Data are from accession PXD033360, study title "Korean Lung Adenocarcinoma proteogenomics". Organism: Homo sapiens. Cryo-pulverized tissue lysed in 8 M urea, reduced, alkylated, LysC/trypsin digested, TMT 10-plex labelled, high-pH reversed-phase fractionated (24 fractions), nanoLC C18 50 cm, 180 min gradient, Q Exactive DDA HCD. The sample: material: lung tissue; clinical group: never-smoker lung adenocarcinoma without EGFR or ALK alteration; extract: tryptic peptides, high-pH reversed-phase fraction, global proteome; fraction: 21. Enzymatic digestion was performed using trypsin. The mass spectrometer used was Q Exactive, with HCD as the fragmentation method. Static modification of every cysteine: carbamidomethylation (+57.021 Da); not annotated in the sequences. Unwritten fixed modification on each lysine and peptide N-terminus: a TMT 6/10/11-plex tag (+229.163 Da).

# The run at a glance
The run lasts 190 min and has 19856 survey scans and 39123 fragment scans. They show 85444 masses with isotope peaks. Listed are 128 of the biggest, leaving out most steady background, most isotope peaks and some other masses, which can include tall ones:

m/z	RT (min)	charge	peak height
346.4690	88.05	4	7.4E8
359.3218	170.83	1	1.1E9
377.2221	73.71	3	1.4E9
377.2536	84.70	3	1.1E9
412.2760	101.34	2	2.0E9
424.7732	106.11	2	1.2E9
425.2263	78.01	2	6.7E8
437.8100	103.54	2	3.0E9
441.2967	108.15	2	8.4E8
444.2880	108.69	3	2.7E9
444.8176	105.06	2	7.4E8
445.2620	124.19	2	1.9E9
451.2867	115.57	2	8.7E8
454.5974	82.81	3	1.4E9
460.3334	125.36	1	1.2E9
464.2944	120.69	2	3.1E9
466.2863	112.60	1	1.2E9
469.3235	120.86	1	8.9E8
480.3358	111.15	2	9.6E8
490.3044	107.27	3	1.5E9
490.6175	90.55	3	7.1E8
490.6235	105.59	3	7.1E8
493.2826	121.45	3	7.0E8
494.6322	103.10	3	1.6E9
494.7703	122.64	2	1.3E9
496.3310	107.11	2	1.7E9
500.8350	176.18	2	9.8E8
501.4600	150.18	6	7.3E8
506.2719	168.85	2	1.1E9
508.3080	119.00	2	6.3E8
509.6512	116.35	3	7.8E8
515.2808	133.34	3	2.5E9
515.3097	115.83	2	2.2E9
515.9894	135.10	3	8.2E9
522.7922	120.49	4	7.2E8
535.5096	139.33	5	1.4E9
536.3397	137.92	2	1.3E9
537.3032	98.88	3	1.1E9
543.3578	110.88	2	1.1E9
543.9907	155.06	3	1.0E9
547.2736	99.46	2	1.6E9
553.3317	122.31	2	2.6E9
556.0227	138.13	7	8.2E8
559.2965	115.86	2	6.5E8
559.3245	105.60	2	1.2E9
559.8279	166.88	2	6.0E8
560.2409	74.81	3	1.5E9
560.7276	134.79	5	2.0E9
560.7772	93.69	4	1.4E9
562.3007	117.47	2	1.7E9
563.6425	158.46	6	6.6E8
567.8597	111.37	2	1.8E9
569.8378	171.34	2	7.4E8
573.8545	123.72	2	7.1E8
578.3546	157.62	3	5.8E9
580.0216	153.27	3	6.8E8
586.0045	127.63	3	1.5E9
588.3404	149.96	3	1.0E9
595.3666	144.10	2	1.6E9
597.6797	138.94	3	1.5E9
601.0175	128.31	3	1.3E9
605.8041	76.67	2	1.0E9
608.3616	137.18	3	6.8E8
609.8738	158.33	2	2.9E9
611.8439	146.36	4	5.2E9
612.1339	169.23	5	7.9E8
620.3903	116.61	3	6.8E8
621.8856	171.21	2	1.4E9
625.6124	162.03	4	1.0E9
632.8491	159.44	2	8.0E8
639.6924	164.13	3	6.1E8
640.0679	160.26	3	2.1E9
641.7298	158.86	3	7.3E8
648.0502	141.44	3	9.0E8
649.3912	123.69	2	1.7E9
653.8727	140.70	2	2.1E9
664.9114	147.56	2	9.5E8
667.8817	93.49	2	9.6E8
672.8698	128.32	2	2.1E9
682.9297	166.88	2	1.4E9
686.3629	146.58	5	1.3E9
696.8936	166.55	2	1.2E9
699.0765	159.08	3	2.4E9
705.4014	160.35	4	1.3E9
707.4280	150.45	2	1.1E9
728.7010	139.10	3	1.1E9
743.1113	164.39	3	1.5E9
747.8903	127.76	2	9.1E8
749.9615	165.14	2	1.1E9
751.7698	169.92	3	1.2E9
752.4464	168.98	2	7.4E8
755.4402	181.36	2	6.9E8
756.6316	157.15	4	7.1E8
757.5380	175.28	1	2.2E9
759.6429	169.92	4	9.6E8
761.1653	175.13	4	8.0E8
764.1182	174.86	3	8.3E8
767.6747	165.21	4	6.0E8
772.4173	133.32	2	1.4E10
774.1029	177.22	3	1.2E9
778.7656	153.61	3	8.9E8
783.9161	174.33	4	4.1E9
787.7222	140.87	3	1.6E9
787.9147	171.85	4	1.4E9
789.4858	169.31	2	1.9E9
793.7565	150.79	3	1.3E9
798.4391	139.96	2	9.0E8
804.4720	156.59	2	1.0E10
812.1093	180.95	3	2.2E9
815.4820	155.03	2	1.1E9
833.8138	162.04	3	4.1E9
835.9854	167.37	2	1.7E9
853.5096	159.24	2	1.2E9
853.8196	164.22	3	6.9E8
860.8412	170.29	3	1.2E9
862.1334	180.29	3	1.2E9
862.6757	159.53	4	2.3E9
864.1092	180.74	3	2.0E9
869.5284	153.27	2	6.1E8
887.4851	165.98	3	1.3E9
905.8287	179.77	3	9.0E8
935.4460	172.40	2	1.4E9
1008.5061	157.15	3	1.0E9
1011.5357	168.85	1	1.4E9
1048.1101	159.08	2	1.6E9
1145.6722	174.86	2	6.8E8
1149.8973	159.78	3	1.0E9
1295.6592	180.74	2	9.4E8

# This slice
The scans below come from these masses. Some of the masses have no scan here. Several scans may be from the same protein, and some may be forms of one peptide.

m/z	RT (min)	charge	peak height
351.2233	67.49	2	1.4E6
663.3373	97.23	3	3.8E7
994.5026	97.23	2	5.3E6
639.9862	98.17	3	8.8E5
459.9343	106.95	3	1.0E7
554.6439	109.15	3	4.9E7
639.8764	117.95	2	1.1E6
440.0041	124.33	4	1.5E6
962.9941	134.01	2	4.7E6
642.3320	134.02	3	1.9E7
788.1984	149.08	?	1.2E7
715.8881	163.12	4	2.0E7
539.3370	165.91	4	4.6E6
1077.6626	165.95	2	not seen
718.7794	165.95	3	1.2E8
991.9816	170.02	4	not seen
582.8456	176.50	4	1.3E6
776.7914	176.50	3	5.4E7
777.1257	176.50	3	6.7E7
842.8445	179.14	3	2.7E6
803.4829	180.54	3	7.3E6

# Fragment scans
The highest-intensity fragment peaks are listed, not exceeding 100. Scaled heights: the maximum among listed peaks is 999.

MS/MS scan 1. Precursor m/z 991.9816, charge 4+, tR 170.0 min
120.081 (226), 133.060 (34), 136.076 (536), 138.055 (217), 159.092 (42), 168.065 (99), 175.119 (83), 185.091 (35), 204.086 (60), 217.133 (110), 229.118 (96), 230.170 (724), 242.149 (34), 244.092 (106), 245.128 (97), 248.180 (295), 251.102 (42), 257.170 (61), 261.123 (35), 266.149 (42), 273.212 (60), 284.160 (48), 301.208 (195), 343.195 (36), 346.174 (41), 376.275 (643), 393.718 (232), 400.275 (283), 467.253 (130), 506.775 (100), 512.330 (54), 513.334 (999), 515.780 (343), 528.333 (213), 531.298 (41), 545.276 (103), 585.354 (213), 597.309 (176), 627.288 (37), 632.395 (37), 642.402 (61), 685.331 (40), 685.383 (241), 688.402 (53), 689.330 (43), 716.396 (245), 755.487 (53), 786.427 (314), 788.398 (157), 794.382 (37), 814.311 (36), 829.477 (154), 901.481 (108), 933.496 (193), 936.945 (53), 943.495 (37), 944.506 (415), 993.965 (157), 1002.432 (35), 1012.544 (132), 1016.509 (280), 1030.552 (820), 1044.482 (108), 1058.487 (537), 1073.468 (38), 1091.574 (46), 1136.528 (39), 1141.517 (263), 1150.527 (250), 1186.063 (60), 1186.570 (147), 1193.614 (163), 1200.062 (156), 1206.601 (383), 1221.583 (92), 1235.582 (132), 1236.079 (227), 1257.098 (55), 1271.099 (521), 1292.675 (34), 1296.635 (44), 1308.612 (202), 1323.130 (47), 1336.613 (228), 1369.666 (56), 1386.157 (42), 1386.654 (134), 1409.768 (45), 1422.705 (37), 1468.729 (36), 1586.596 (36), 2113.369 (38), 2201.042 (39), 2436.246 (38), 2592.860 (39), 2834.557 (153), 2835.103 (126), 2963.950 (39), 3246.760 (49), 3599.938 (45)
Identified fragments:
| m/z | ion |
|---|---|
| 376.275 | y(1) +K |
| 513.334 | y(2) +H |
| 257.170 | y(2)^2+ |
| 685.383 | y(4) +GD |
| 343.195 | y(4)^2+ |
| 786.427 | y(5) +T |
| 393.718 | y(5)^2+ |
| 933.496 | y(6) +F |
| 467.253 | y(6)^2+ |
| 1030.552 | y(7) +P |
| 515.780 | y(7)^2+ |
| 1193.614 | y(8) +Y |
| 597.309 | y(8)^2+ |
| 1292.675 | y(9) +V |
| 301.208 | b(1) +A |
| 400.275 | b(2) +V |
| 528.333 | b(3) +Q |
| 585.354 | b(4) +G |
| 716.396 | b(5) +M |
| 829.477 | b(6) +L |
| 944.506 | b(7) +D |
| 1091.574 | b(8) +F |
| 1206.601 | b(9) +D |
| 1369.666 | b(10) +Y |
| 1468.729 | b(11) +V |
| 993.965 | b(15)^2+ |
| 1058.487 | b(16)^2+ +E |
| 1150.527 | b(18)^2+ +PS |
| 1200.062 | b(19)^2+ +V |
| 1235.582 | b(20)^2+ +A |
| 1271.099 | b(21)^2+ +A |
| 1336.613 | b(22)^2+ +M |
| 1386.157 | b(23)^2+ +V |
| 1012.544 | y(7)-18 |
| 506.775 | y(7)-18^2+ |
| 1141.517 | b(18)-18^2+ |
| 273.212 | a(1) |
| 688.402 | a(5) |
| 185.091 | internal PS |
| 217.133 | internal PF-28 |
| 229.118 | internal LD |
| 242.149 | internal VAA |
| 245.128 | internal PF |
| 261.123 | internal YP |
| 266.149 | internal PSV-18 |
| 284.160 | internal PSV |
| 346.174 | internal PFT |
| 120.081 | immonium F |
| 136.076 | immonium Y |
| 230.170 | whole tag |
| 1236.079 | b(20)^2+ isotope |
| 1386.654 | b(23)^2+ isotope |
Best hit: AVQGMLDFDYVCSRDEPSVAAMVYPFTGDHK isolated at M+1
Probability: 0.99
Protein: ATP-citrate synthase (ACLY, P53396)

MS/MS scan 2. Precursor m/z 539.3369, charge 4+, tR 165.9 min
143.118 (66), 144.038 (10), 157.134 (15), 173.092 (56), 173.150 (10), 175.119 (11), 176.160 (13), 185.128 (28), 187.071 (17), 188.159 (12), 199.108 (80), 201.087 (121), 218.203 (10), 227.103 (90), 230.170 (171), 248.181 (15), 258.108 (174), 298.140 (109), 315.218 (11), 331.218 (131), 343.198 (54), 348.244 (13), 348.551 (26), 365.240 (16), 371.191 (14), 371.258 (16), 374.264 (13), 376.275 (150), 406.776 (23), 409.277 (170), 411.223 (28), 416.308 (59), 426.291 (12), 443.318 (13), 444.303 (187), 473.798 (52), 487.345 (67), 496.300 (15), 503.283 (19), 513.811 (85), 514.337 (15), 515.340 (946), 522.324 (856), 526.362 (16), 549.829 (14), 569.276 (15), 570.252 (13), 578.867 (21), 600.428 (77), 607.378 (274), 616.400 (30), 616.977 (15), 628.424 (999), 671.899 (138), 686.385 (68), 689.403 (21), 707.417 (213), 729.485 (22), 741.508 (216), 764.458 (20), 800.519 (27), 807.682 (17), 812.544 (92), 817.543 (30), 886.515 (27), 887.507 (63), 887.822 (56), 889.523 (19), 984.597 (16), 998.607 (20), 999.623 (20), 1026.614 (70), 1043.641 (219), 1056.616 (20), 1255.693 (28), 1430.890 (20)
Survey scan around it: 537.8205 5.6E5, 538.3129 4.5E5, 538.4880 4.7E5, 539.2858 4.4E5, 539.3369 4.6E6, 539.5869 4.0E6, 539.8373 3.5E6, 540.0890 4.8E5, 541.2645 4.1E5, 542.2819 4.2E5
Identified fragments:
| m/z | ion |
|---|---|
| 376.275 | y(1) +K |
| 817.543 | y(5) |
| 409.277 | y(5)^2+ |
| 473.798 | y(6)^2+ +E |
| 1043.641 | y(7) +P |
| 522.324 | y(7)^2+ |
| 348.551 | y(7)^3+ |
| 578.867 | y(8)^2+ +I |
| 607.378 | y(9)^2+ +G |
| 671.899 | y(10)^2+ +E |
| 707.417 | y(11)^2+ +A |
| 331.218 | b(1) +T |
| 444.303 | b(2) +I |
| 515.340 | b(3) +A |
| 628.424 | b(4) +I |
| 741.508 | b(5) +I |
| 812.544 | b(6) +A |
| 998.607 | b(8) +EG |
| 616.400 | y(3)-17 |
| 729.485 | y(4)-17 |
| 800.519 | y(5)-17 |
| 1026.614 | y(7)-17 |
| 513.811 | y(7)-17^2+ |
| 426.291 | b(2)-18 |
| 416.308 | a(2) |
| 487.345 | a(3) |
| 600.428 | a(4) |
| 157.134 | internal IA-28 |
| 173.092 | internal AE-28 |
| 185.128 | internal IA |
| 187.071 | internal EG |
| 199.108 | internal PE-28 |
| 201.087 | internal AE |
| 227.103 | internal PE |
| 258.108 | internal AEG |
| 298.140 | internal PEA |
| 371.191 | internal IAEG |
| 411.223 | internal IPEA |
| 230.170 | whole tag |
Best hit: TIAIIAEGIPEALTRK
Probability: 0.99
Protein: ATP-citrate synthase (ACLY, P53396)

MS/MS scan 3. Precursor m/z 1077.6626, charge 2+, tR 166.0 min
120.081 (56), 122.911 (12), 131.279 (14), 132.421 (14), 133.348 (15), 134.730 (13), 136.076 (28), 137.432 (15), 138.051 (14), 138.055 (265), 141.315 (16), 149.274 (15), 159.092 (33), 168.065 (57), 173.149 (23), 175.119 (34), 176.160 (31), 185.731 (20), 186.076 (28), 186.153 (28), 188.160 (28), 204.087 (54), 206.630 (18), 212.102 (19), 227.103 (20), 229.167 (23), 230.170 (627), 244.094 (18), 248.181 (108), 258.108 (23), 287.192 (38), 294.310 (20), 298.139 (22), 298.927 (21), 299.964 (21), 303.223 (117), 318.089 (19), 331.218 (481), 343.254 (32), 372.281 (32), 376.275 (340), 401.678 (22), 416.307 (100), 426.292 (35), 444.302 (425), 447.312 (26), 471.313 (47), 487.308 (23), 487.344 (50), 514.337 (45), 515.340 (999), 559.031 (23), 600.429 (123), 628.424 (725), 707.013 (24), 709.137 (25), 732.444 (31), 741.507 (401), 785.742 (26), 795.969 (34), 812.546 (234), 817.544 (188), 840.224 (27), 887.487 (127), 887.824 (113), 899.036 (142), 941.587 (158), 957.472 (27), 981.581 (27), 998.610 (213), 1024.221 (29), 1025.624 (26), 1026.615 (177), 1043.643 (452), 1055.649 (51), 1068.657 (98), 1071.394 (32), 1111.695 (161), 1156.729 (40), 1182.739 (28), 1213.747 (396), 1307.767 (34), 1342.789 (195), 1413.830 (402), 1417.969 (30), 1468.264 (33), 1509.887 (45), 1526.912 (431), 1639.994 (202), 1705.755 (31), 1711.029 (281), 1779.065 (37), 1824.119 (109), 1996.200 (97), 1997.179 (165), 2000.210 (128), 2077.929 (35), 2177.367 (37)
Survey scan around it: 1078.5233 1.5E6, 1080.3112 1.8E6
The same neutral mass as scan 2, at another charge and at about the same time. Shared peaks include that scan's b(3), b(4), b(5), b(6), b(8), y(1), y(5) and y(7).
Identified fragments:
| m/z | ion |
|---|---|
| 376.275 | y(1) +K |
| 817.544 | y(5) |
| 1043.643 | y(7) +PE |
| 1156.729 | y(8) +I |
| 1213.747 | y(9) +G |
| 1342.789 | y(10) +E |
| 1413.830 | y(11) +A |
| 1526.912 | y(12) +I |
| 1639.994 | y(13) +I |
| 1711.029 | y(14) +A |
| 1824.119 | y(15) +I |
| 331.218 | b(1) +T |
| 444.302 | b(2) +I |
| 515.340 | b(3) +A |
| 628.424 | b(4) +I |
| 741.507 | b(5) +I |
| 812.546 | b(6) +A |
| 941.587 | b(7) +E |
| 998.610 | b(8) +G |
| 1111.695 | b(9) +I |
| 1779.065 | b(15) |
| 1025.624 | y(7)-18 |
| 1026.615 | y(7)-17 |
| 1509.887 | y(12)-17 |
| 426.292 | b(2)-18 |
| 303.223 | a(1) |
| 416.307 | a(2) |
| 487.344 | a(3) |
| 600.429 | a(4) |
| 1068.657 | prec-18^2+ |
| 227.103 | internal PE |
| 258.108 | internal AEG |
| 298.139 | internal PEA |
| 230.170 | whole tag |
Best hit: TIAIIAEGIPEALTRK
Probability: 0.99
Protein: ATP-citrate synthase (ACLY, P53396)

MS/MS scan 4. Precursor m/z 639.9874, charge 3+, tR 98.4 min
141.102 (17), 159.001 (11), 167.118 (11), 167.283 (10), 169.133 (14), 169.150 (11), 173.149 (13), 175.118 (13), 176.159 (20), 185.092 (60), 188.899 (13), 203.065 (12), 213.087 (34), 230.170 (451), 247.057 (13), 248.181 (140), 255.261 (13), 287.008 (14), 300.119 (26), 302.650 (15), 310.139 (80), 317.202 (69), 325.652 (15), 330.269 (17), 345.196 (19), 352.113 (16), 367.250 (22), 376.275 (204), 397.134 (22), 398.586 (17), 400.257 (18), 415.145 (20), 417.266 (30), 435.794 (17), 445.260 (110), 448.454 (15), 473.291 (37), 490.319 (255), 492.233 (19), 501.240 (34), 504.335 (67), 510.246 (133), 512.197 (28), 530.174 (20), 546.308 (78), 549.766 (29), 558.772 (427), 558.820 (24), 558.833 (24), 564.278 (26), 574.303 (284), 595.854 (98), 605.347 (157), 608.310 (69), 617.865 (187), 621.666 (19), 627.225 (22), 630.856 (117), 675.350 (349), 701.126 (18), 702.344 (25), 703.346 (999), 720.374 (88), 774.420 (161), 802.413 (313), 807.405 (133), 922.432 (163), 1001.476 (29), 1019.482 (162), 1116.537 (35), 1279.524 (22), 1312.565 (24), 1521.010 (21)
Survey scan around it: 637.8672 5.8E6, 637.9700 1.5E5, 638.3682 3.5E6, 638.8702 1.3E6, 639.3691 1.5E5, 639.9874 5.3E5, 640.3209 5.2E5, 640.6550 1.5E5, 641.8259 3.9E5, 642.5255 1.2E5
Identified fragments:
| m/z | ion |
|---|---|
| 376.275 | y(1) +K |
| 490.319 | y(2) +N |
| 605.347 | y(3) +D |
| 720.374 | y(4) +D |
| 807.405 | y(5) +S |
| 922.432 | y(6) +D |
| 1019.482 | y(7) +P |
| 510.246 | y(7)^2+ |
| 1116.537 | y(8) +P |
| 558.772 | y(8)^2+ |
| 608.310 | y(9)^2+ +V |
| 317.202 | b(1) +S |
| 445.260 | b(2) +Q |
| 574.303 | b(3) +E |
| 703.346 | b(4) +E |
| 802.413 | b(5) +V |
| 473.291 | y(2)-17 |
| 1001.476 | y(7)-18 |
| 501.240 | y(7)-18^2+ |
| 549.766 | y(8)-18^2+ |
| 417.266 | a(2) |
| 546.308 | a(3) |
| 675.350 | a(4) |
| 774.420 | a(5) |
| 185.092 | internal PD-28 |
| 203.065 | internal DS |
| 213.087 | internal PD |
| 300.119 | internal PDS |
| 310.139 | internal PPD |
| 415.145 | internal PDSD |
| 512.197 | internal PPDSD |
| 530.174 | internal PDSDD |
| 627.225 | internal PPDSDD |
| 230.170 | whole tag |
Best hit: SQEEVPPDSDDNK
Probability: 0.99
Protein: Inverted formin-2 (INF2, Q27J81)

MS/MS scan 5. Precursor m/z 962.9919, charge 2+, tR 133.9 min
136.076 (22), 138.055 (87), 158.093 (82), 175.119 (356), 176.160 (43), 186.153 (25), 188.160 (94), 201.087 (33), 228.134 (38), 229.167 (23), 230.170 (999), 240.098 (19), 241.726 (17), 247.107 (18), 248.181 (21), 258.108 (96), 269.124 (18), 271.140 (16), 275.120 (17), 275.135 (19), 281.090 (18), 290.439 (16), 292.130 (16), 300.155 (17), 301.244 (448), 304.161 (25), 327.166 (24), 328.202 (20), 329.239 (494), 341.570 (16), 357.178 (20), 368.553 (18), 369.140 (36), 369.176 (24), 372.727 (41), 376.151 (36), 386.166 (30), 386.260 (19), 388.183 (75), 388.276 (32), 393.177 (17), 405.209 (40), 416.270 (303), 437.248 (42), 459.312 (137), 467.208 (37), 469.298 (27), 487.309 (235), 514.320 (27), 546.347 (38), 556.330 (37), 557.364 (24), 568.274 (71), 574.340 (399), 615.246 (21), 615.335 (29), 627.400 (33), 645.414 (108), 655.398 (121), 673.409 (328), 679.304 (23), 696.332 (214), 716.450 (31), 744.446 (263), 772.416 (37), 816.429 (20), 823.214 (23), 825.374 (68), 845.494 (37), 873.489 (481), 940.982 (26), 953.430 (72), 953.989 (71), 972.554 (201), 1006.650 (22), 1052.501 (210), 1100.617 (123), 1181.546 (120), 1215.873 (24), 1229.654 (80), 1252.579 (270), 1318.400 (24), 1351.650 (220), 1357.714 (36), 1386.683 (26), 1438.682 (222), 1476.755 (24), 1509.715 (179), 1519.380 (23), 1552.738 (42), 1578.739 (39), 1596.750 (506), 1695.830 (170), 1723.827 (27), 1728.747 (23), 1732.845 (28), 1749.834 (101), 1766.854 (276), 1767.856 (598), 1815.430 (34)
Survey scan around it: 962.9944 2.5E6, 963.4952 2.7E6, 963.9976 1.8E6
Identified fragments:
| m/z | ion |
|---|---|
| 175.119 | y(1) +R |
| 304.161 | y(2) +E |
| 405.209 | y(3) +T |
| 568.274 | y(4) +Y |
| 696.332 | y(5) +Q |
| 825.374 | y(6) +E |
| 953.430 | y(7) +Q |
| 1052.501 | y(8) +V |
| 1181.546 | y(9) +E |
| 1252.579 | y(10) +A |
| 1351.650 | y(11) +V |
| 1438.682 | y(12) +S |
| 1509.715 | y(13) +A |
| 1596.750 | y(14) +S |
| 329.239 | b(1) +V |
| 416.270 | b(2) +S |
| 487.309 | b(3) +A |
| 574.340 | b(4) +S |
| 673.409 | b(5) +V |
| 744.446 | b(6) +A |
| 873.489 | b(7) +E |
| 972.554 | b(8) +V |
| 1100.617 | b(9) +Q |
| 1229.654 | b(10) +E |
| 1357.714 | b(11) +Q |
| 158.093 | y(1)-17 |
| 388.183 | y(3)-17 |
| 679.304 | y(5)-17 |
| 1578.739 | y(14)-18 |
| 469.298 | b(3)-18 |
| 556.330 | b(4)-18 |
| 655.398 | b(5)-18 |
| 1732.845 | b(14)-18 |
| 301.244 | a(1) |
| 388.276 | a(2) |
| 459.312 | a(3) |
| 546.347 | a(4) |
| 645.414 | a(5) |
| 716.450 | a(6) |
| 845.494 | a(7) |
| 953.989 | prec-18^2+ |
| 201.087 | internal AE |
| 228.134 | internal VQ |
| 240.098 | internal QE-18 |
| 258.108 | internal QE |
| 292.130 | internal QY |
| 300.155 | internal VAE |
| 357.178 | internal EVQ |
| 386.166 | internal QEQ |
| 393.177 | internal QYT |
| 136.076 | immonium Y |
| 230.170 | whole tag |
Best hit: VSASVAEVQEQYTER
Probability: 0.99
Protein: Inverted formin-2 (INF2, Q27J81)

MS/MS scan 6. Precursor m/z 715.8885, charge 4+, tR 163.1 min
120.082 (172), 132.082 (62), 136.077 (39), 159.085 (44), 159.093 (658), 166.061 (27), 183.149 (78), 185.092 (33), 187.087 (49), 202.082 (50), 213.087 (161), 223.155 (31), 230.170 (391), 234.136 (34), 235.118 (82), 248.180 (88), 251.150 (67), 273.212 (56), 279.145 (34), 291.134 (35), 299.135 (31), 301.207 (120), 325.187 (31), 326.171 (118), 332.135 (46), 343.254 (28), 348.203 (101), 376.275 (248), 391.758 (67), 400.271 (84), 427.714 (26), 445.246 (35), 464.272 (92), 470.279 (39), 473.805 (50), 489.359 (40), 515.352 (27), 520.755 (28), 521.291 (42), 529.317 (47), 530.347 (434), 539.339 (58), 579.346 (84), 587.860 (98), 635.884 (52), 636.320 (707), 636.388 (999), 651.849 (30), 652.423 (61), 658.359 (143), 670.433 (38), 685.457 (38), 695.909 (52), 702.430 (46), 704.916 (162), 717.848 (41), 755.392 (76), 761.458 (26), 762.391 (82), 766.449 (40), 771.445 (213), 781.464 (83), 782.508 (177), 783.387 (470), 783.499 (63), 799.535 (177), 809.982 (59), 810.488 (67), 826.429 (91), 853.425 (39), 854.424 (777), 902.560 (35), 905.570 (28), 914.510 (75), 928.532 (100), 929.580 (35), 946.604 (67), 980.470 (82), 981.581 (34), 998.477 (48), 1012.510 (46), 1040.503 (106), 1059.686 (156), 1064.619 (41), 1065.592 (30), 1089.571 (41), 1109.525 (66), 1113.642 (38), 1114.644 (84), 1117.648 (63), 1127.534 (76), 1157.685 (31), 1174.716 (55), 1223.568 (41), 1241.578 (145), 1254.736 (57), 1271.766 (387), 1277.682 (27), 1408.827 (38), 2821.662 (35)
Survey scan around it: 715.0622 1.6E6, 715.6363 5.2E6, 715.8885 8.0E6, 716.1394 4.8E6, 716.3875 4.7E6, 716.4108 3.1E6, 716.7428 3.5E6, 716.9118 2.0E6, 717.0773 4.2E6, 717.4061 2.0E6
Identified fragments:
| m/z | ion |
|---|---|
| 376.275 | y(1) +K |
| 799.535 | y(5) |
| 400.271 | y(5)^2+ |
| 946.604 | y(6) +F |
| 473.805 | y(6)^2+ |
| 1059.686 | y(7) +I |
| 530.347 | y(7)^2+ |
| 1174.716 | y(8) +D |
| 587.860 | y(8)^2+ |
| 1271.766 | y(9) +P |
| 636.388 | y(9)^2+ |
| 1408.827 | y(10) +H |
| 704.916 | y(10)^2+ |
| 470.279 | y(10)^3+ |
| 761.458 | y(11)^2+ +L |
| 809.982 | y(12)^2+ +P |
| 301.207 | b(1) +A |
| 464.272 | b(2) +Y |
| 521.291 | b(3) +G |
| 636.320 | b(4) +D |
| 783.387 | b(5) +F |
| 854.424 | b(6) +A |
| 1040.503 | b(7) +W |
| 1127.534 | b(8) +S |
| 1241.578 | b(9) +N |
| 515.352 | y(2)-17 |
| 685.457 | y(4)-17 |
| 782.508 | y(5)-17 |
| 391.758 | y(5)-17^2+ |
| 929.580 | y(6)-17 |
| 1157.685 | y(8)-17 |
| 579.346 | y(8)-17^2+ |
| 1254.736 | y(9)-17 |
| 695.909 | y(10)-18^2+ |
| 1109.525 | b(8)-18 |
| 1223.568 | b(9)-18 |
| 273.212 | a(1) |
| 755.392 | a(5) |
| 826.429 | a(6) |
| 1012.510 | a(7) |
| 185.092 | internal PD-28 |
| 202.082 | internal SN |
| 213.087 | internal PD |
| 223.155 | internal LH-28 |
| 235.118 | internal HP |
| 251.150 | internal LH |
| 299.135 | internal SNP |
| 325.187 | internal NPL |
| 326.171 | internal PDI |
| 348.203 | internal PLH |
| 120.082 | immonium F |
| 136.077 | immonium Y |
| 159.093 | immonium W |
| 230.170 | whole tag |
| 810.488 | y(12)^2+ isotope |
Best hit: AYGDFAWSNPLHPDIFPGLRK isolated at M+1
Probability: 0.99
Protein: Sphingosine-1-phosphate lyase 1 (SGPL1, O95470)

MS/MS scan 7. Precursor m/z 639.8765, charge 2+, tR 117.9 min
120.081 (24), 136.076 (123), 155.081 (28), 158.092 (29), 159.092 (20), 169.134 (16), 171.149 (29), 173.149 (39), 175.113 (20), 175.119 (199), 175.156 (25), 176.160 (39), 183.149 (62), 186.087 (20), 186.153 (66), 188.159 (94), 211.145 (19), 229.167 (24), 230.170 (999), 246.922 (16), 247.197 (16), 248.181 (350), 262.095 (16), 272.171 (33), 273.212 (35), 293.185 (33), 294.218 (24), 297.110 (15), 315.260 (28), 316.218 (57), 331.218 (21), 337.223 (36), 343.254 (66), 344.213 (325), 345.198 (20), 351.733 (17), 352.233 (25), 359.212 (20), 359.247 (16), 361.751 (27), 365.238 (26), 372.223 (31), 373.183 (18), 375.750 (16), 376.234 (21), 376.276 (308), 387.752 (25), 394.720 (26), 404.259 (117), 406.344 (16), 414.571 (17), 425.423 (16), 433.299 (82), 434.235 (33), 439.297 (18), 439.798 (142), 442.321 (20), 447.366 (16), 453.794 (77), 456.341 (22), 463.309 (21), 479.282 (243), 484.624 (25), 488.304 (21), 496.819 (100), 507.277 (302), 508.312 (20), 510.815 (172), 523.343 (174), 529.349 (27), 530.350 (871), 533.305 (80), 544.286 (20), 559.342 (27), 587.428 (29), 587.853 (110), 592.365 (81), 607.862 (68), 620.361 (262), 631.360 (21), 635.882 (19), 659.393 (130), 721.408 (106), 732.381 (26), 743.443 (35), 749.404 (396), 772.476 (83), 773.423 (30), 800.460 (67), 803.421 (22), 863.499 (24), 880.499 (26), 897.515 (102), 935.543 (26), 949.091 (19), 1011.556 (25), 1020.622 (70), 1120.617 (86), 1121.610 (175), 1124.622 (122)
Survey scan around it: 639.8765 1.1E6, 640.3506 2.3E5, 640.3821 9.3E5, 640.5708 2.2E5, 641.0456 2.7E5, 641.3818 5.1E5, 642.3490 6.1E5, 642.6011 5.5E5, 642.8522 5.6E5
Identified fragments:
| m/z | ion |
|---|---|
| 376.276 | y(1) +K |
| 433.299 | y(2) +G |
| 530.350 | y(3) +P |
| 659.393 | y(4) +E |
| 772.476 | y(5) +L |
| 935.543 | y(6) +Y |
| 344.213 | b(1) +N |
| 507.277 | b(2) +Y |
| 620.361 | b(3) +L |
| 749.404 | b(4) +E |
| 359.247 | y(1)-17 |
| 732.381 | b(4)-17 |
| 316.218 | a(1) |
| 479.282 | a(2) |
| 592.365 | a(3) |
| 721.408 | a(4) |
| 631.360 | prec-17^2+ |
| 155.081 | internal PG |
| 136.076 | immonium Y |
| 230.170 | whole tag |
Best hit: NYLEPGK
Probability: 0.99
Protein: Sarcoplasmic/endoplasmic reticulum calcium ATPase 2 (ATP2A2, P16615)

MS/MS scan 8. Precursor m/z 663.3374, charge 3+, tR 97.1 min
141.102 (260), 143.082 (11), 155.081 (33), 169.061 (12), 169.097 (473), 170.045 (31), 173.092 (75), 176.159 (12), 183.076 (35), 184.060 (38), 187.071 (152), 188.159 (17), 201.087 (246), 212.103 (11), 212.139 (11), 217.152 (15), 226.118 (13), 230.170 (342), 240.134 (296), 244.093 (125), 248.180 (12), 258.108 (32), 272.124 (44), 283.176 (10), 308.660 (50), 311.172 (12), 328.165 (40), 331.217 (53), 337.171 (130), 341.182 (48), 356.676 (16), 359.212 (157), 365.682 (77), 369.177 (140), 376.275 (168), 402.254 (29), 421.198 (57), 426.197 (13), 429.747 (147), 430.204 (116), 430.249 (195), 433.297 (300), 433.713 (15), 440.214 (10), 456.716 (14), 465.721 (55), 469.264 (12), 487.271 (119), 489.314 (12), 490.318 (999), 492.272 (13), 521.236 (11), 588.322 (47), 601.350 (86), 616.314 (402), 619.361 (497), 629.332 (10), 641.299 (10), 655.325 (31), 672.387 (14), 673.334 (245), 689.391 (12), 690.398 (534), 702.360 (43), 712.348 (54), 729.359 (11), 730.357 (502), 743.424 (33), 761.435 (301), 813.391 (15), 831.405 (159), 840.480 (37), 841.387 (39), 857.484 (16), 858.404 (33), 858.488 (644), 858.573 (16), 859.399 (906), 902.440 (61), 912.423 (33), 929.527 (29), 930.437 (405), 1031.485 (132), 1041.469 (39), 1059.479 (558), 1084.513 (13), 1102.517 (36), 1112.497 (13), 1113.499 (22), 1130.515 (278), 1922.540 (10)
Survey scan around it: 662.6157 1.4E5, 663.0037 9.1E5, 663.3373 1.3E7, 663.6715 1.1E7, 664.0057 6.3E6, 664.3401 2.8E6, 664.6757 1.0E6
Identified fragments:
| m/z | ion |
|---|---|
| 376.275 | y(1) +K |
| 433.297 | y(2) +G |
| 217.152 | y(2)^2+ |
| 490.318 | y(3) +G |
| 619.361 | y(4) +E |
| 690.398 | y(5) +A |
| 761.435 | y(6) +A |
| 858.488 | y(7) +P |
| 429.747 | y(7)^2+ |
| 929.527 | y(8) +A |
| 359.212 | b(1) +E |
| 430.249 | b(2) +A |
| 487.271 | b(3) +G |
| 616.314 | b(4) +E |
| 673.334 | b(5) +G |
| 730.357 | b(6) +G |
| 859.399 | b(7) +E |
| 930.437 | b(8) +A |
| 1059.479 | b(9) +E |
| 1130.515 | b(10) +A |
| 601.350 | y(4)-18 |
| 672.387 | y(5)-18 |
| 743.424 | y(6)-18 |
| 840.480 | y(7)-18 |
| 469.264 | b(3)-18 |
| 655.325 | b(5)-18 |
| 712.348 | b(6)-18 |
| 841.387 | b(7)-18 |
| 912.423 | b(8)-18 |
| 1041.469 | b(9)-18 |
| 1112.497 | b(10)-18 |
| 331.217 | a(1) |
| 402.254 | a(2) |
| 588.322 | a(4) |
| 702.360 | a(6) |
| 831.405 | a(7) |
| 902.440 | a(8) |
| 1031.485 | a(9) |
| 1102.517 | a(10) |
| 141.102 | internal AP-28 |
| 143.082 | internal AA |
| 169.061 | internal GE-18 |
| 169.097 | internal AP |
| 173.092 | internal EA-28 |
| 183.076 | internal EA-18 |
| 187.071 | internal GE |
| 201.087 | internal EA |
| 240.134 | internal APA |
| 244.093 | internal GEG |
| 258.108 | internal AGE |
| 272.124 | internal AEA |
| 311.172 | internal APAA |
| 369.177 | internal AEAP |
| 426.197 | internal PAAEG |
| 230.170 | whole tag |
Best hit: EAGEGGEAEAPAAEGGK
Probability: 0.99
Protein: Myristoylated alanine-rich C-kinase substrate (MARCKS, P29966)

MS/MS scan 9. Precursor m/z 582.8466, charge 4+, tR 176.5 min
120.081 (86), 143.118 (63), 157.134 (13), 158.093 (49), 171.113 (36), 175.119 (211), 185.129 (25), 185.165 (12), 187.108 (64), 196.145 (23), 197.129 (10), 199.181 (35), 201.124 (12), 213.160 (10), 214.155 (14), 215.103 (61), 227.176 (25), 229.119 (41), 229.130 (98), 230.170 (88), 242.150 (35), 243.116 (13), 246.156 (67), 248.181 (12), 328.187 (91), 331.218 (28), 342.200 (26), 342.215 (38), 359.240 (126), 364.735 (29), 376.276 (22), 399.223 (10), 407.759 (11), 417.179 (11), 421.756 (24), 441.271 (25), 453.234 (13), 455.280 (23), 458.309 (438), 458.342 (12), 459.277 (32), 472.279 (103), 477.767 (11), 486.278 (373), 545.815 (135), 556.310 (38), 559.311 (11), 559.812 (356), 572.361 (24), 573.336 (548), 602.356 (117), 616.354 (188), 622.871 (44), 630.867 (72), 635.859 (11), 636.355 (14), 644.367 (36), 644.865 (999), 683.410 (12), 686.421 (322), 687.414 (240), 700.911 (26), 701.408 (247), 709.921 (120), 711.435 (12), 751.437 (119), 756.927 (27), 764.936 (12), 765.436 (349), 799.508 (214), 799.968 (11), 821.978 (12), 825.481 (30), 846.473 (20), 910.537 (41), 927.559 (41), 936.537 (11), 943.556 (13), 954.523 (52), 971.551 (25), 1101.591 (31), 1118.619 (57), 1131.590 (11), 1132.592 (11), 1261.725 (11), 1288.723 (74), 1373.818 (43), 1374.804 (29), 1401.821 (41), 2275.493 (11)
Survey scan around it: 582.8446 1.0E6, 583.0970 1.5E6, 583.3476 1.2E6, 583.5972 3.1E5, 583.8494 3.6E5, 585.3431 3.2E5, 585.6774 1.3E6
Identified fragments:
| m/z | ion |
|---|---|
| 175.119 | y(1) +R |
| 246.156 | y(2) +A |
| 359.240 | y(3) +L |
| 458.309 | y(4) +V |
| 573.336 | y(5) +D |
| 686.421 | y(6) +L |
| 799.508 | y(7) +L |
| 927.559 | y(8) +Q |
| 331.218 | b(1) +T |
| 459.277 | b(2) +Q |
| 572.361 | b(3) +L |
| 364.735 | b(4)^2+ +R |
| 421.756 | b(5)^2+ +N |
| 971.551 | b(6) +E |
| 486.278 | b(6)^2+ |
| 1118.619 | b(7) +F |
| 559.812 | b(7)^2+ |
| 616.354 | b(8)^2+ +I |
| 1288.723 | b(9) +G |
| 644.865 | b(9)^2+ |
| 701.408 | b(10)^2+ +L |
| 765.436 | b(11)^2+ +Q |
| 821.978 | b(12)^2+ +L |
| 158.093 | y(1)-17 |
| 229.130 | y(2)-17 |
| 342.215 | y(3)-17 |
| 556.310 | y(5)-17 |
| 910.537 | y(8)-17 |
| 455.280 | y(8)-18^2+ |
| 441.271 | b(2)-18 |
| 711.435 | b(4)-17 |
| 825.481 | b(5)-17 |
| 954.523 | b(6)-17 |
| 477.767 | b(6)-17^2+ |
| 1101.591 | b(7)-17 |
| 635.859 | b(9)-18^2+ |
| 636.355 | b(9)-17^2+ |
| 756.927 | b(11)-17^2+ |
| 943.556 | a(6) |
| 143.118 | internal IG-28 |
| 157.134 | internal LA-28 |
| 171.113 | internal IG |
| 185.129 | internal LA |
| 185.165 | internal VL-28 |
| 187.108 | internal DV-28 |
| 199.181 | internal LL-28 |
| 201.124 | internal LD-28 |
| 213.160 | internal VL |
| 214.155 | internal QL-28 |
| 215.103 | internal DV |
| 227.176 | internal LL |
| 229.119 | internal LD |
| 242.150 | internal QL |
| 328.187 | internal LDV |
| 342.200 | internal LLD |
| 399.223 | internal DVLA |
| 120.081 | immonium F |
| 230.170 | whole tag |
Best hit: TQLRNEFIGLQLLDVLAR
Probability: 0.99
Protein: Inverted formin-2 (INF2, Q27J81)

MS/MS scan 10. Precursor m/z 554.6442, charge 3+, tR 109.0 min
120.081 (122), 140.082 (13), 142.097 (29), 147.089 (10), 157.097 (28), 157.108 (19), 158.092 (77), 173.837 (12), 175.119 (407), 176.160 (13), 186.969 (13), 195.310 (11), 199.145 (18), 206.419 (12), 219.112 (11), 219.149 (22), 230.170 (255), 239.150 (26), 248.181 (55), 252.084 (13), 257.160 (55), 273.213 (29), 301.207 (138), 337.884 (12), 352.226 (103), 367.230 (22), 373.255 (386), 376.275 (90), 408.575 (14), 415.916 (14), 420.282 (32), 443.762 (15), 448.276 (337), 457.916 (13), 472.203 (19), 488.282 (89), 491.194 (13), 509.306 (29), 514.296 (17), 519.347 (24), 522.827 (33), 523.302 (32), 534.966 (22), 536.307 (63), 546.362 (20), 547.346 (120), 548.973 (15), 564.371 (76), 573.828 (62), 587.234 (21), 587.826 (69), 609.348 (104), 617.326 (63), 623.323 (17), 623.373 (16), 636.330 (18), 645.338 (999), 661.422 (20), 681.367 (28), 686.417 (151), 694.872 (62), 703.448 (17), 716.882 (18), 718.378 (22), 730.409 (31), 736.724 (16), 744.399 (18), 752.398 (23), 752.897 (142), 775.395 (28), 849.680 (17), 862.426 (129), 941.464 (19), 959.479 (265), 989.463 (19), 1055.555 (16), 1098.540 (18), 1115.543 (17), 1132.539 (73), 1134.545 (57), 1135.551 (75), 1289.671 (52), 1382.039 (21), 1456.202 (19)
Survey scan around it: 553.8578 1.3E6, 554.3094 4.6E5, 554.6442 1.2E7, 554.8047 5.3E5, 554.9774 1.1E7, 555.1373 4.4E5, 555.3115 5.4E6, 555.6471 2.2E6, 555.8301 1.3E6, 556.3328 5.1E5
Identified fragments:
| m/z | ion |
|---|---|
| 175.119 | y(1) +R |
| 373.255 | y(3) +VV |
| 488.282 | y(4) +D |
| 617.326 | y(5) +E |
| 718.378 | y(6) +T |
| 775.395 | y(7) +G |
| 862.426 | y(8) +S |
| 959.479 | y(9) +P |
| 681.367 | y(12)^2+ +FVR |
| 301.207 | b(1) +A |
| 448.276 | b(2) +F |
| 547.346 | b(3) +V |
| 703.448 | b(4) +R |
| 352.226 | b(4)^2+ |
| 523.302 | b(8)^2+ |
| 587.826 | b(9)^2+ +E |
| 1289.671 | b(10) +D |
| 645.338 | b(10)^2+ |
| 694.872 | b(11)^2+ +V |
| 157.108 | y(1)-18 |
| 158.092 | y(1)-17 |
| 257.160 | y(2)-17 |
| 941.464 | y(9)-18 |
| 686.417 | b(4)-17 |
| 514.296 | b(8)-18^2+ |
| 636.330 | b(10)-18^2+ |
| 273.213 | a(1) |
| 420.282 | a(2) |
| 519.347 | a(3) |
| 548.973 | prec-17^3+ |
| 199.145 | internal VV |
| 472.203 | internal PSGTE |
| 587.234 | internal PSGTED |
| 120.081 | immonium F |
| 230.170 | whole tag |
Best hit: AFVRPSGTEDVVR
Probability: 0.99
Protein: Phosphoacetylglucosamine mutase (PGM3, O95394)

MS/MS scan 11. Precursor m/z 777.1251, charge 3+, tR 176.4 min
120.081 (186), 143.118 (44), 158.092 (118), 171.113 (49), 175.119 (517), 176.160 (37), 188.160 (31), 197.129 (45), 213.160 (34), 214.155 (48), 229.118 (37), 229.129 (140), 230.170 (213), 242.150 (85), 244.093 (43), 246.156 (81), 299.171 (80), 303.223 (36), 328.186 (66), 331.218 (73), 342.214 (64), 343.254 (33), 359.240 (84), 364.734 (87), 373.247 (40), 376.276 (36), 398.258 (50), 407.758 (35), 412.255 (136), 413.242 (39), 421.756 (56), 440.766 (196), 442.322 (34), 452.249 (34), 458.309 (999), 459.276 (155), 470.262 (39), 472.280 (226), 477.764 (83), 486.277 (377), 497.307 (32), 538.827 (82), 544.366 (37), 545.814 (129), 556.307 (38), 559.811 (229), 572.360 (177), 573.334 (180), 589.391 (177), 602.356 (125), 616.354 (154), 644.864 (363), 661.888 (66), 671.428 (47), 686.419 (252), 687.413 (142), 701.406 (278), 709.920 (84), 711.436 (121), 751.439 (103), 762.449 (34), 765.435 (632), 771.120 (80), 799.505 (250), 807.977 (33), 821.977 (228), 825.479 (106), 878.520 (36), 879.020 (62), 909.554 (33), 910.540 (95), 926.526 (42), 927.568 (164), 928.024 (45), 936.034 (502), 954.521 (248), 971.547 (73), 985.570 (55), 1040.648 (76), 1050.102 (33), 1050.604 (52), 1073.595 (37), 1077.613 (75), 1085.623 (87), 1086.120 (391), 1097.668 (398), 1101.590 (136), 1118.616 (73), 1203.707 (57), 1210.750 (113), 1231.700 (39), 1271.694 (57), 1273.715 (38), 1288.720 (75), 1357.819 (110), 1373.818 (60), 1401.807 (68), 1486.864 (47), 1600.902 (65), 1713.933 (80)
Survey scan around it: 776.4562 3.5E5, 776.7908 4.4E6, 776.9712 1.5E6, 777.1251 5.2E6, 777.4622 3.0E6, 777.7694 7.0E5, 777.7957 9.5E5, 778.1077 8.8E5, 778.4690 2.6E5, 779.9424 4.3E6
Identified fragments:
| m/z | ion |
|---|---|
| 175.119 | y(1) +R |
| 246.156 | y(2) +A |
| 359.240 | y(3) +L |
| 458.309 | y(4) +V |
| 573.334 | y(5) +D |
| 686.419 | y(6) +L |
| 799.505 | y(7) +L |
| 927.568 | y(8) +Q |
| 1040.648 | y(9) +L |
| 1097.668 | y(10) +G |
| 1210.750 | y(11) +I |
| 1357.819 | y(12) +F |
| 1486.864 | y(13) +E |
| 1600.902 | y(14) +N |
| 331.218 | b(1) +T |
| 459.276 | b(2) +Q |
| 572.360 | b(3) +L |
| 364.734 | b(4)^2+ +R |
| 421.756 | b(5)^2+ +N |
| 971.547 | b(6) +E |
| 486.277 | b(6)^2+ |
| 1118.616 | b(7) +F |
| 559.811 | b(7)^2+ |
| 1231.700 | b(8) +I |
| 616.354 | b(8)^2+ |
| 1288.720 | b(9) +G |
| 644.864 | b(9)^2+ |
| 1401.807 | b(10) +L |
| 701.406 | b(10)^2+ |
| 765.435 | b(11)^2+ +Q |
| 821.977 | b(12)^2+ +L |
| 878.520 | b(13)^2+ +L |
| 936.034 | b(14)^2+ +D |
| 985.570 | b(15)^2+ +V |
| 158.092 | y(1)-17 |
| 229.129 | y(2)-17 |
| 342.214 | y(3)-17 |
| 556.307 | y(5)-17 |
| 909.554 | y(8)-18 |
| 910.540 | y(8)-17 |
| 711.436 | b(4)-17 |
| 825.479 | b(5)-17 |
| 413.242 | b(5)-17^2+ |
| 954.521 | b(6)-17 |
| 477.764 | b(6)-17^2+ |
| 1101.590 | b(7)-17 |
| 1271.694 | b(9)-17 |
| 303.223 | a(1) |
| 544.366 | a(3) |
| 1203.707 | a(8) |
| 1373.818 | a(10) |
| 771.120 | prec-17^3+ |
| 143.118 | internal IG-28 |
| 171.113 | internal IG |
| 213.160 | internal VL |
| 214.155 | internal QL-28 |
| 229.118 | internal LD |
| 242.150 | internal QL |
| 244.093 | internal NE |
| 299.171 | internal GLQ |
| 328.186 | internal LDV |
| 412.255 | internal IGLQ |
| 470.262 | internal QLLD |
| 120.081 | immonium F |
| 230.170 | whole tag |
| 879.020 | b(13)^2+ isotope |
Best hit: TQLRNEFIGLQLLDVLAR isolated at M+1
Probability: 0.99
Protein: Inverted formin-2 (INF2, Q27J81)

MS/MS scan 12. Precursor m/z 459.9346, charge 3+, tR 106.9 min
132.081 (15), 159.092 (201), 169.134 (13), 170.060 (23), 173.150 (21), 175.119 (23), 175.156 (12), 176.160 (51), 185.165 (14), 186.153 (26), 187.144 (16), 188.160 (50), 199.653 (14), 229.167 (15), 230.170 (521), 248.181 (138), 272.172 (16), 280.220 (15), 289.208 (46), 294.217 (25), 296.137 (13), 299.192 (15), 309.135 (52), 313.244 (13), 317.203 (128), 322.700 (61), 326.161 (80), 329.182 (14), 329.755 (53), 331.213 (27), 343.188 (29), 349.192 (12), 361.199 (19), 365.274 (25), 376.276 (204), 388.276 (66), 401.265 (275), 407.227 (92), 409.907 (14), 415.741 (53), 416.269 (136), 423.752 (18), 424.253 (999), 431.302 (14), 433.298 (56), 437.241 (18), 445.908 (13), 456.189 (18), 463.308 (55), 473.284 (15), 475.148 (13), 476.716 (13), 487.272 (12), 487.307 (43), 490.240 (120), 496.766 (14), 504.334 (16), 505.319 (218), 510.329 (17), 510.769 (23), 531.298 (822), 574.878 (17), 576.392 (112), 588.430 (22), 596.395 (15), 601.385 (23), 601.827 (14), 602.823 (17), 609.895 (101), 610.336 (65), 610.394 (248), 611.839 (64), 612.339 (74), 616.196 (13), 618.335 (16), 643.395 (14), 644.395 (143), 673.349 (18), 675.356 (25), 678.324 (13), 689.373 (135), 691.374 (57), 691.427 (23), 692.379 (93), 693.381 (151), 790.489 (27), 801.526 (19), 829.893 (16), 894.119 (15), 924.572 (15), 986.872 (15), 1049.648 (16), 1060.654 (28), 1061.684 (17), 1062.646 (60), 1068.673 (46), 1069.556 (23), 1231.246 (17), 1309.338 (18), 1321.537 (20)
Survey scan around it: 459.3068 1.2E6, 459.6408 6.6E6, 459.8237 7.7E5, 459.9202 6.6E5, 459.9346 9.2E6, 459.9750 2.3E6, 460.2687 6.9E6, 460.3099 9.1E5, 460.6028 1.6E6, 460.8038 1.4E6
Identified fragments:
| m/z | ion |
|---|---|
| 376.276 | y(1) +K |
| 505.319 | y(2) +E |
| 331.213 | y(3)^2+ +R |
| 424.253 | y(4)^2+ +W |
| 317.203 | b(1) +S |
| 416.269 | b(2) +V |
| 531.298 | b(3) +D |
| 437.241 | b(5)^2+ +WR |
| 487.307 | y(2)-18 |
| 644.395 | y(3)-17 |
| 322.700 | y(3)-17^2+ |
| 415.741 | y(4)-17^2+ |
| 289.208 | a(1) |
| 388.276 | a(2) |
| 343.188 | internal WR |
| 159.092 | immonium W |
| 230.170 | whole tag |
Best hit: SVDWREK
Probability: 0.99
Protein: Procathepsin L (CTSL, P07711) (or a close relative)

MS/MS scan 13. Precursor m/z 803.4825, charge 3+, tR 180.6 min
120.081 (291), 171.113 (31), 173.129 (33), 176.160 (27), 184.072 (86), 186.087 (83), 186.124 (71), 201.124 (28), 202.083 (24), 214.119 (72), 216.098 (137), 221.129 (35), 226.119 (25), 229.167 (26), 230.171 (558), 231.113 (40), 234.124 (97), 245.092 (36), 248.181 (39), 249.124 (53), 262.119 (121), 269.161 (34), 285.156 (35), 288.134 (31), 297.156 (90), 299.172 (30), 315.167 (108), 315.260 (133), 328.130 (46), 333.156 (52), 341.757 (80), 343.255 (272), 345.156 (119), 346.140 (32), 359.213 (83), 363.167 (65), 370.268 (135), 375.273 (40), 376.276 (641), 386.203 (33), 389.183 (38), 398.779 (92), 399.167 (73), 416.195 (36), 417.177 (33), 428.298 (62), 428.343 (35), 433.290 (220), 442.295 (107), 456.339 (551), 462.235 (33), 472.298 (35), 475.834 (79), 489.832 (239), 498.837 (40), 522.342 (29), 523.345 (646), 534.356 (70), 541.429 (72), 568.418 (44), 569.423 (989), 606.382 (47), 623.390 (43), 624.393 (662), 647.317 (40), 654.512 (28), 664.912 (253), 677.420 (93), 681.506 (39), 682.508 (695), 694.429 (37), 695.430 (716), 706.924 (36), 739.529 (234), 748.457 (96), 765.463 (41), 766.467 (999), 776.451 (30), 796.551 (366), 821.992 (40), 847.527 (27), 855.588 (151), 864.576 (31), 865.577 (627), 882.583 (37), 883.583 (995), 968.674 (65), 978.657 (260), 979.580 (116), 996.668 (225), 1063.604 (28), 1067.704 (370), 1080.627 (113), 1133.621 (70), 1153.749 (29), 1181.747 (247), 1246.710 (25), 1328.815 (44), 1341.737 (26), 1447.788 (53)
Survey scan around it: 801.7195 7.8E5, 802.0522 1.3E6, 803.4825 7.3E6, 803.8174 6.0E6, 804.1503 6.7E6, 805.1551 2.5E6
Identified fragments:
| m/z | ion |
|---|---|
| 376.276 | y(1) +K |
| 523.345 | y(2) +F |
| 624.393 | y(3) +T |
| 695.430 | y(4) +A |
| 766.467 | y(5) +A |
| 979.580 | y(7) +NV |
| 1080.627 | y(8) +T |
| 1341.737 | y(10) +NF |
| 343.255 | b(1) +I |
| 456.339 | b(2) +L |
| 569.423 | b(3) +I |
| 682.508 | b(4) +I |
| 739.529 | b(5) +G |
| 796.551 | b(6) +G |
| 883.583 | b(7) +S |
| 996.668 | b(8) +I |
| 1067.704 | b(9) +A |
| 1181.747 | b(10) +N |
| 1328.815 | b(11) +F |
| 606.382 | y(3)-18 |
| 677.420 | y(4)-18 |
| 748.457 | y(5)-18 |
| 847.527 | y(6)-18 |
| 1063.604 | y(8)-17 |
| 865.577 | b(7)-18 |
| 978.657 | b(8)-18 |
| 315.260 | a(1) |
| 428.343 | a(2) |
| 541.429 | a(3) |
| 654.512 | a(4) |
| 855.588 | a(7) |
| 968.674 | a(8) |
| 1153.749 | a(10) |
| 171.113 | internal IG |
| 173.129 | internal SI-28 |
| 184.072 | internal GGS-18 |
| 186.087 | internal AN |
| 186.124 | internal NV-28 |
| 201.124 | internal SI |
| 202.083 | internal GGS |
| 214.119 | internal NV |
| 216.098 | internal TN |
| 221.129 | internal FT-28 |
| 231.113 | internal FT-18 |
| 234.124 | internal NF-28 |
| 249.124 | internal FT |
| 262.119 | internal NF |
| 285.156 | internal NVA |
| 297.156 | internal TNV-18 |
| 299.172 | internal IAN |
| 315.167 | internal TNV |
| 333.156 | internal ANF |
| 345.156 | internal NFT-18 |
| 363.167 | internal NFT |
| 386.203 | internal SIAN |
| 462.235 | internal FTNV |
| 120.081 | immonium F |
| 230.171 | whole tag |
Best hit: ILIIGGSIANFTNVAATFK
Probability: 0.99
Protein: ATP-citrate synthase (ACLY, P53396)

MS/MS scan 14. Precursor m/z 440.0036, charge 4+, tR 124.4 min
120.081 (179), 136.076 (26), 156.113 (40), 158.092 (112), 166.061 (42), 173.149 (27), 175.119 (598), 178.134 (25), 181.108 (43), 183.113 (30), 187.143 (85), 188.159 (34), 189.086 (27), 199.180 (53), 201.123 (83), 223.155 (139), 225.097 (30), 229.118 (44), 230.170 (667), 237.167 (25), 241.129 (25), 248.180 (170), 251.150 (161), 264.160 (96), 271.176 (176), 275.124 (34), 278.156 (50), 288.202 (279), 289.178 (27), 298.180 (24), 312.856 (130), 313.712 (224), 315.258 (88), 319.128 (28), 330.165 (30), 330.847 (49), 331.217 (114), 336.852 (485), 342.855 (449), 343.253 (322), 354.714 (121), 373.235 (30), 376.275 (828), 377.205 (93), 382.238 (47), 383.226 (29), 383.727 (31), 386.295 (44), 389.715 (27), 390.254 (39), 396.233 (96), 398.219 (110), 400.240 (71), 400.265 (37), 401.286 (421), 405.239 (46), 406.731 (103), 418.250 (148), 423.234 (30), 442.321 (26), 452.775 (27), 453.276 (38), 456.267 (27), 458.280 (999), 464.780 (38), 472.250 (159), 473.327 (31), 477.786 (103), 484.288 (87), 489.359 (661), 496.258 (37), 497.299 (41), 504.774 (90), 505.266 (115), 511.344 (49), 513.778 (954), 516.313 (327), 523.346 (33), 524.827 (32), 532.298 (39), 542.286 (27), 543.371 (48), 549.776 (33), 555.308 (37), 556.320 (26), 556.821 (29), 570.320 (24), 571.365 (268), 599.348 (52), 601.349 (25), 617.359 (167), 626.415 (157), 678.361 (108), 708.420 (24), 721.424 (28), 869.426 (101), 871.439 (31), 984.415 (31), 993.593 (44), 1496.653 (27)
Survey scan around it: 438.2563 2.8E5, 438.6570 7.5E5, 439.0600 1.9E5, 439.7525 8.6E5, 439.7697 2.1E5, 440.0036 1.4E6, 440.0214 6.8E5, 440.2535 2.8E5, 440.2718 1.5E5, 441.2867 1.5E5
Identified fragments:
| m/z | ion |
|---|---|
| 175.119 | y(1) +R |
| 288.202 | y(2) +I |
| 401.286 | y(3) +L |
| 516.313 | y(4) +D |
| 617.359 | y(5) +T |
| 423.234 | y(7)^2+ +DI |
| 601.349 | y(10)^2+ +TRV |
| 331.217 | b(1) +T |
| 418.250 | b(2) +S |
| 555.308 | b(3) +H |
| 278.156 | b(3)^2+ |
| 406.731 | b(5)^2+ +TR |
| 456.267 | b(6)^2+ +V |
| 513.778 | b(7)^2+ +D |
| 342.855 | b(7)^3+ |
| 570.320 | b(8)^2+ +I |
| 678.361 | b(10)^2+ +TD |
| 158.092 | y(1)-17 |
| 271.176 | y(2)-17 |
| 599.348 | y(5)-18 |
| 400.240 | b(2)-18 |
| 398.219 | b(5)-17^2+ |
| 504.774 | b(7)-18^2+ |
| 505.266 | b(7)-17^2+ |
| 390.254 | a(2) |
| 330.165 | internal DIT |
| 472.250 | internal TRVD |
| 484.288 | internal RVDI |
| 230.170 | whole tag |
Best hit: TSHTRVDITDLIR isolated at M+1
Probability: 0.99
Protein: TBC1 domain family member 8B (TBC1D8B, Q0IIM8)

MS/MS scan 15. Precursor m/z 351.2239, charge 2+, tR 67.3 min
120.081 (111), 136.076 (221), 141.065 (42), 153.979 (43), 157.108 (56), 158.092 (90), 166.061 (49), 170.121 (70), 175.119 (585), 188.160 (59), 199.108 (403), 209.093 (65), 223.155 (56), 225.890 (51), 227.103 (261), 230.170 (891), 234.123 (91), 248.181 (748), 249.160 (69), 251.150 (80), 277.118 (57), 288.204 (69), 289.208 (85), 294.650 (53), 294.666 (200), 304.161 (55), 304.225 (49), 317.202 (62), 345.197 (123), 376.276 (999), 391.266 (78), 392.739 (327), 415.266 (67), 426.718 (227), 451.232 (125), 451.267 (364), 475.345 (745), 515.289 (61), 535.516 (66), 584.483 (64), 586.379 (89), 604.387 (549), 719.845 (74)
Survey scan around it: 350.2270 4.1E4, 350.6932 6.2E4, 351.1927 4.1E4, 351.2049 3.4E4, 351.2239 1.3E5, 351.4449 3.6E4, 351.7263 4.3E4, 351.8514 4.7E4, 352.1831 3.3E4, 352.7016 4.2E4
Identified fragments: no ion series assigned
Best hit: not identified

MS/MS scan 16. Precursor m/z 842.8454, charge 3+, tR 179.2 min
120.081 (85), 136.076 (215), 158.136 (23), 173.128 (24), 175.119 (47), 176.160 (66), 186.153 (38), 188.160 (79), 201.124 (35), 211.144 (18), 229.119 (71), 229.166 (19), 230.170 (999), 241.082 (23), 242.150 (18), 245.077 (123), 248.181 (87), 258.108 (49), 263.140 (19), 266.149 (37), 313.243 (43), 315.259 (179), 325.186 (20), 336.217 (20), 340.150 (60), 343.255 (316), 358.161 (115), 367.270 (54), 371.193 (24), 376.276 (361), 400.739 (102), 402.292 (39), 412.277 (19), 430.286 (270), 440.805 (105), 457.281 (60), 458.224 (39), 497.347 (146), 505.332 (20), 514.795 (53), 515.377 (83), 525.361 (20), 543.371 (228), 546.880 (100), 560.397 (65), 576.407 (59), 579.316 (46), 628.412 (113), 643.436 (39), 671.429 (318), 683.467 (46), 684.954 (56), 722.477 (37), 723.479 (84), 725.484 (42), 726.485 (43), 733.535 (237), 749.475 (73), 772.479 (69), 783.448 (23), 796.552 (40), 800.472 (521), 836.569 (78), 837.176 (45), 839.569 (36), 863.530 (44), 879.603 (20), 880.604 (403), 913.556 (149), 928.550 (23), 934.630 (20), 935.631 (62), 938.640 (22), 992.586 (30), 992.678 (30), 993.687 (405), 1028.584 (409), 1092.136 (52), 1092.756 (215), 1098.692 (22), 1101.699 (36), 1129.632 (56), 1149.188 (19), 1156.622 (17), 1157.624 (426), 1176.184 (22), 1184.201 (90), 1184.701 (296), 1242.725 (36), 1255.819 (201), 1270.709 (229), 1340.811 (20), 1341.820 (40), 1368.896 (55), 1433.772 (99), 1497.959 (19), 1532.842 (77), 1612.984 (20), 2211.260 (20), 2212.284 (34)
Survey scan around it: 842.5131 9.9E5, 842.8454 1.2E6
Identified fragments:
| m/z | ion |
|---|---|
| 376.276 | y(1) +K |
| 733.535 | y(2) +K |
| 367.270 | y(2)^2+ |
| 880.604 | y(3) +F |
| 440.805 | y(3)^2+ |
| 993.687 | y(4) +I |
| 497.347 | y(4)^2+ |
| 1092.756 | y(5) +V |
| 546.880 | y(5)^2+ |
| 1255.819 | y(6) +Y |
| 628.412 | y(6)^2+ |
| 1368.896 | y(7) +L |
| 684.954 | y(7)^2+ |
| 749.475 | y(8)^2+ +E |
| 1612.984 | y(9) +D |
| 863.530 | y(10)^2+ +L |
| 1092.136 | y(14)^2+ |
| 343.255 | b(1) +L |
| 430.286 | b(2) +S |
| 543.371 | b(3) +L |
| 671.429 | b(4) +Q |
| 800.472 | b(5) +E |
| 913.556 | b(6) +L |
| 1028.584 | b(7) +D |
| 1157.624 | b(8) +E |
| 1270.709 | b(9) +L |
| 1433.772 | b(10) +Y |
| 1532.842 | b(11) +V |
| 412.277 | b(2)-18 |
| 525.361 | b(3)-18 |
| 783.448 | b(5)-17 |
| 315.259 | a(1) |
| 402.292 | a(2) |
| 515.377 | a(3) |
| 643.436 | a(4) |
| 772.479 | a(5) |
| 1129.632 | a(8) |
| 173.128 | internal SL-28 |
| 201.124 | internal SL |
| 229.119 | internal LD |
| 242.150 | internal LQ |
| 245.077 | internal DE |
| 258.108 | internal QE |
| 263.140 | internal YV |
| 340.150 | internal ELD-18 |
| 358.161 | internal ELD |
| 371.193 | internal LQE |
| 458.224 | internal SLQE |
| 505.332 | internal FK |
| 120.081 | immonium F |
| 136.076 | immonium Y |
| 230.170 | whole tag |
Best hit: LSLQELDELYVIFKK isolated at M+1
Probability: 0.99
Protein: TBC1 domain family member 8B (TBC1D8B, Q0IIM8)

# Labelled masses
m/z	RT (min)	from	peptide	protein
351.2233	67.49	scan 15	unassigned	-
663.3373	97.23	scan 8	EAGEGGEAEAPAAEGGK	MARCKS
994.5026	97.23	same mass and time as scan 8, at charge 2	EAGEGGEAEAPAAEGGK	MARCKS
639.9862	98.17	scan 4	SQEEVPPDSDDNK	INF2
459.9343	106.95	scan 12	SVDWREK	CTSL (or a close relative)
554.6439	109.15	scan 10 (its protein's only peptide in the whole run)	AFVRPSGTEDVVR	PGM3 (rests on one peptide)
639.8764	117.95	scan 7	NYLEPGK	ATP2A2
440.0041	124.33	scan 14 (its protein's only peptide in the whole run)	TSHTRVDITDLIR isolated at M+1	TBC1D8B (rests on one peptide)
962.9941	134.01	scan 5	VSASVAEVQEQYTER	INF2
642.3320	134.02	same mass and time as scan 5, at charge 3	VSASVAEVQEQYTER	INF2
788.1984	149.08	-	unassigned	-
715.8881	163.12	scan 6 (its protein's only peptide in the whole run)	AYGDFAWSNPLHPDIFPGLRK isolated at M+1	SGPL1 (rests on one peptide)
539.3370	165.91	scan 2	TIAIIAEGIPEALTRK	ACLY
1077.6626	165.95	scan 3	TIAIIAEGIPEALTRK	ACLY
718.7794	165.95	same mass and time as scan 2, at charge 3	TIAIIAEGIPEALTRK	ACLY
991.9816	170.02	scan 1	AVQGMLDFDYVCSRDEPSVAAMVYPFTGDHK isolated at M+1	ACLY
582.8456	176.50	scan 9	TQLRNEFIGLQLLDVLAR	INF2
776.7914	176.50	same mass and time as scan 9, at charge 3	TQLRNEFIGLQLLDVLAR	INF2
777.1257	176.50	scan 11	TQLRNEFIGLQLLDVLAR isolated at M+1	INF2
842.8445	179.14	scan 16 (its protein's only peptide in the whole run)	LSLQELDELYVIFKK isolated at M+1	TBC1D8B (rests on one peptide)
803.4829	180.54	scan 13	ILIIGGSIANFTNVAATFK	ACLY

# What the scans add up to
- Scans 1, 2, 3 and 13: 3 peptides of ATP-citrate synthase (ACLY, P53396). These scans cover residues 337-355, 508-538 and 593-608 of its 1101 residues.
- Scans 4, 5, 9 and 11: 3 peptides of Inverted formin-2 (INF2, Q27J81). These scans cover residues 215-232, 854-868 and 1229-1241 of its 1249 residues.
- Scans 14 and 16: 2 peptides of TBC1 domain family member 8B (TBC1D8B, Q0IIM8). These scans cover residues 735-747 and 794-808 of its 1120 residues.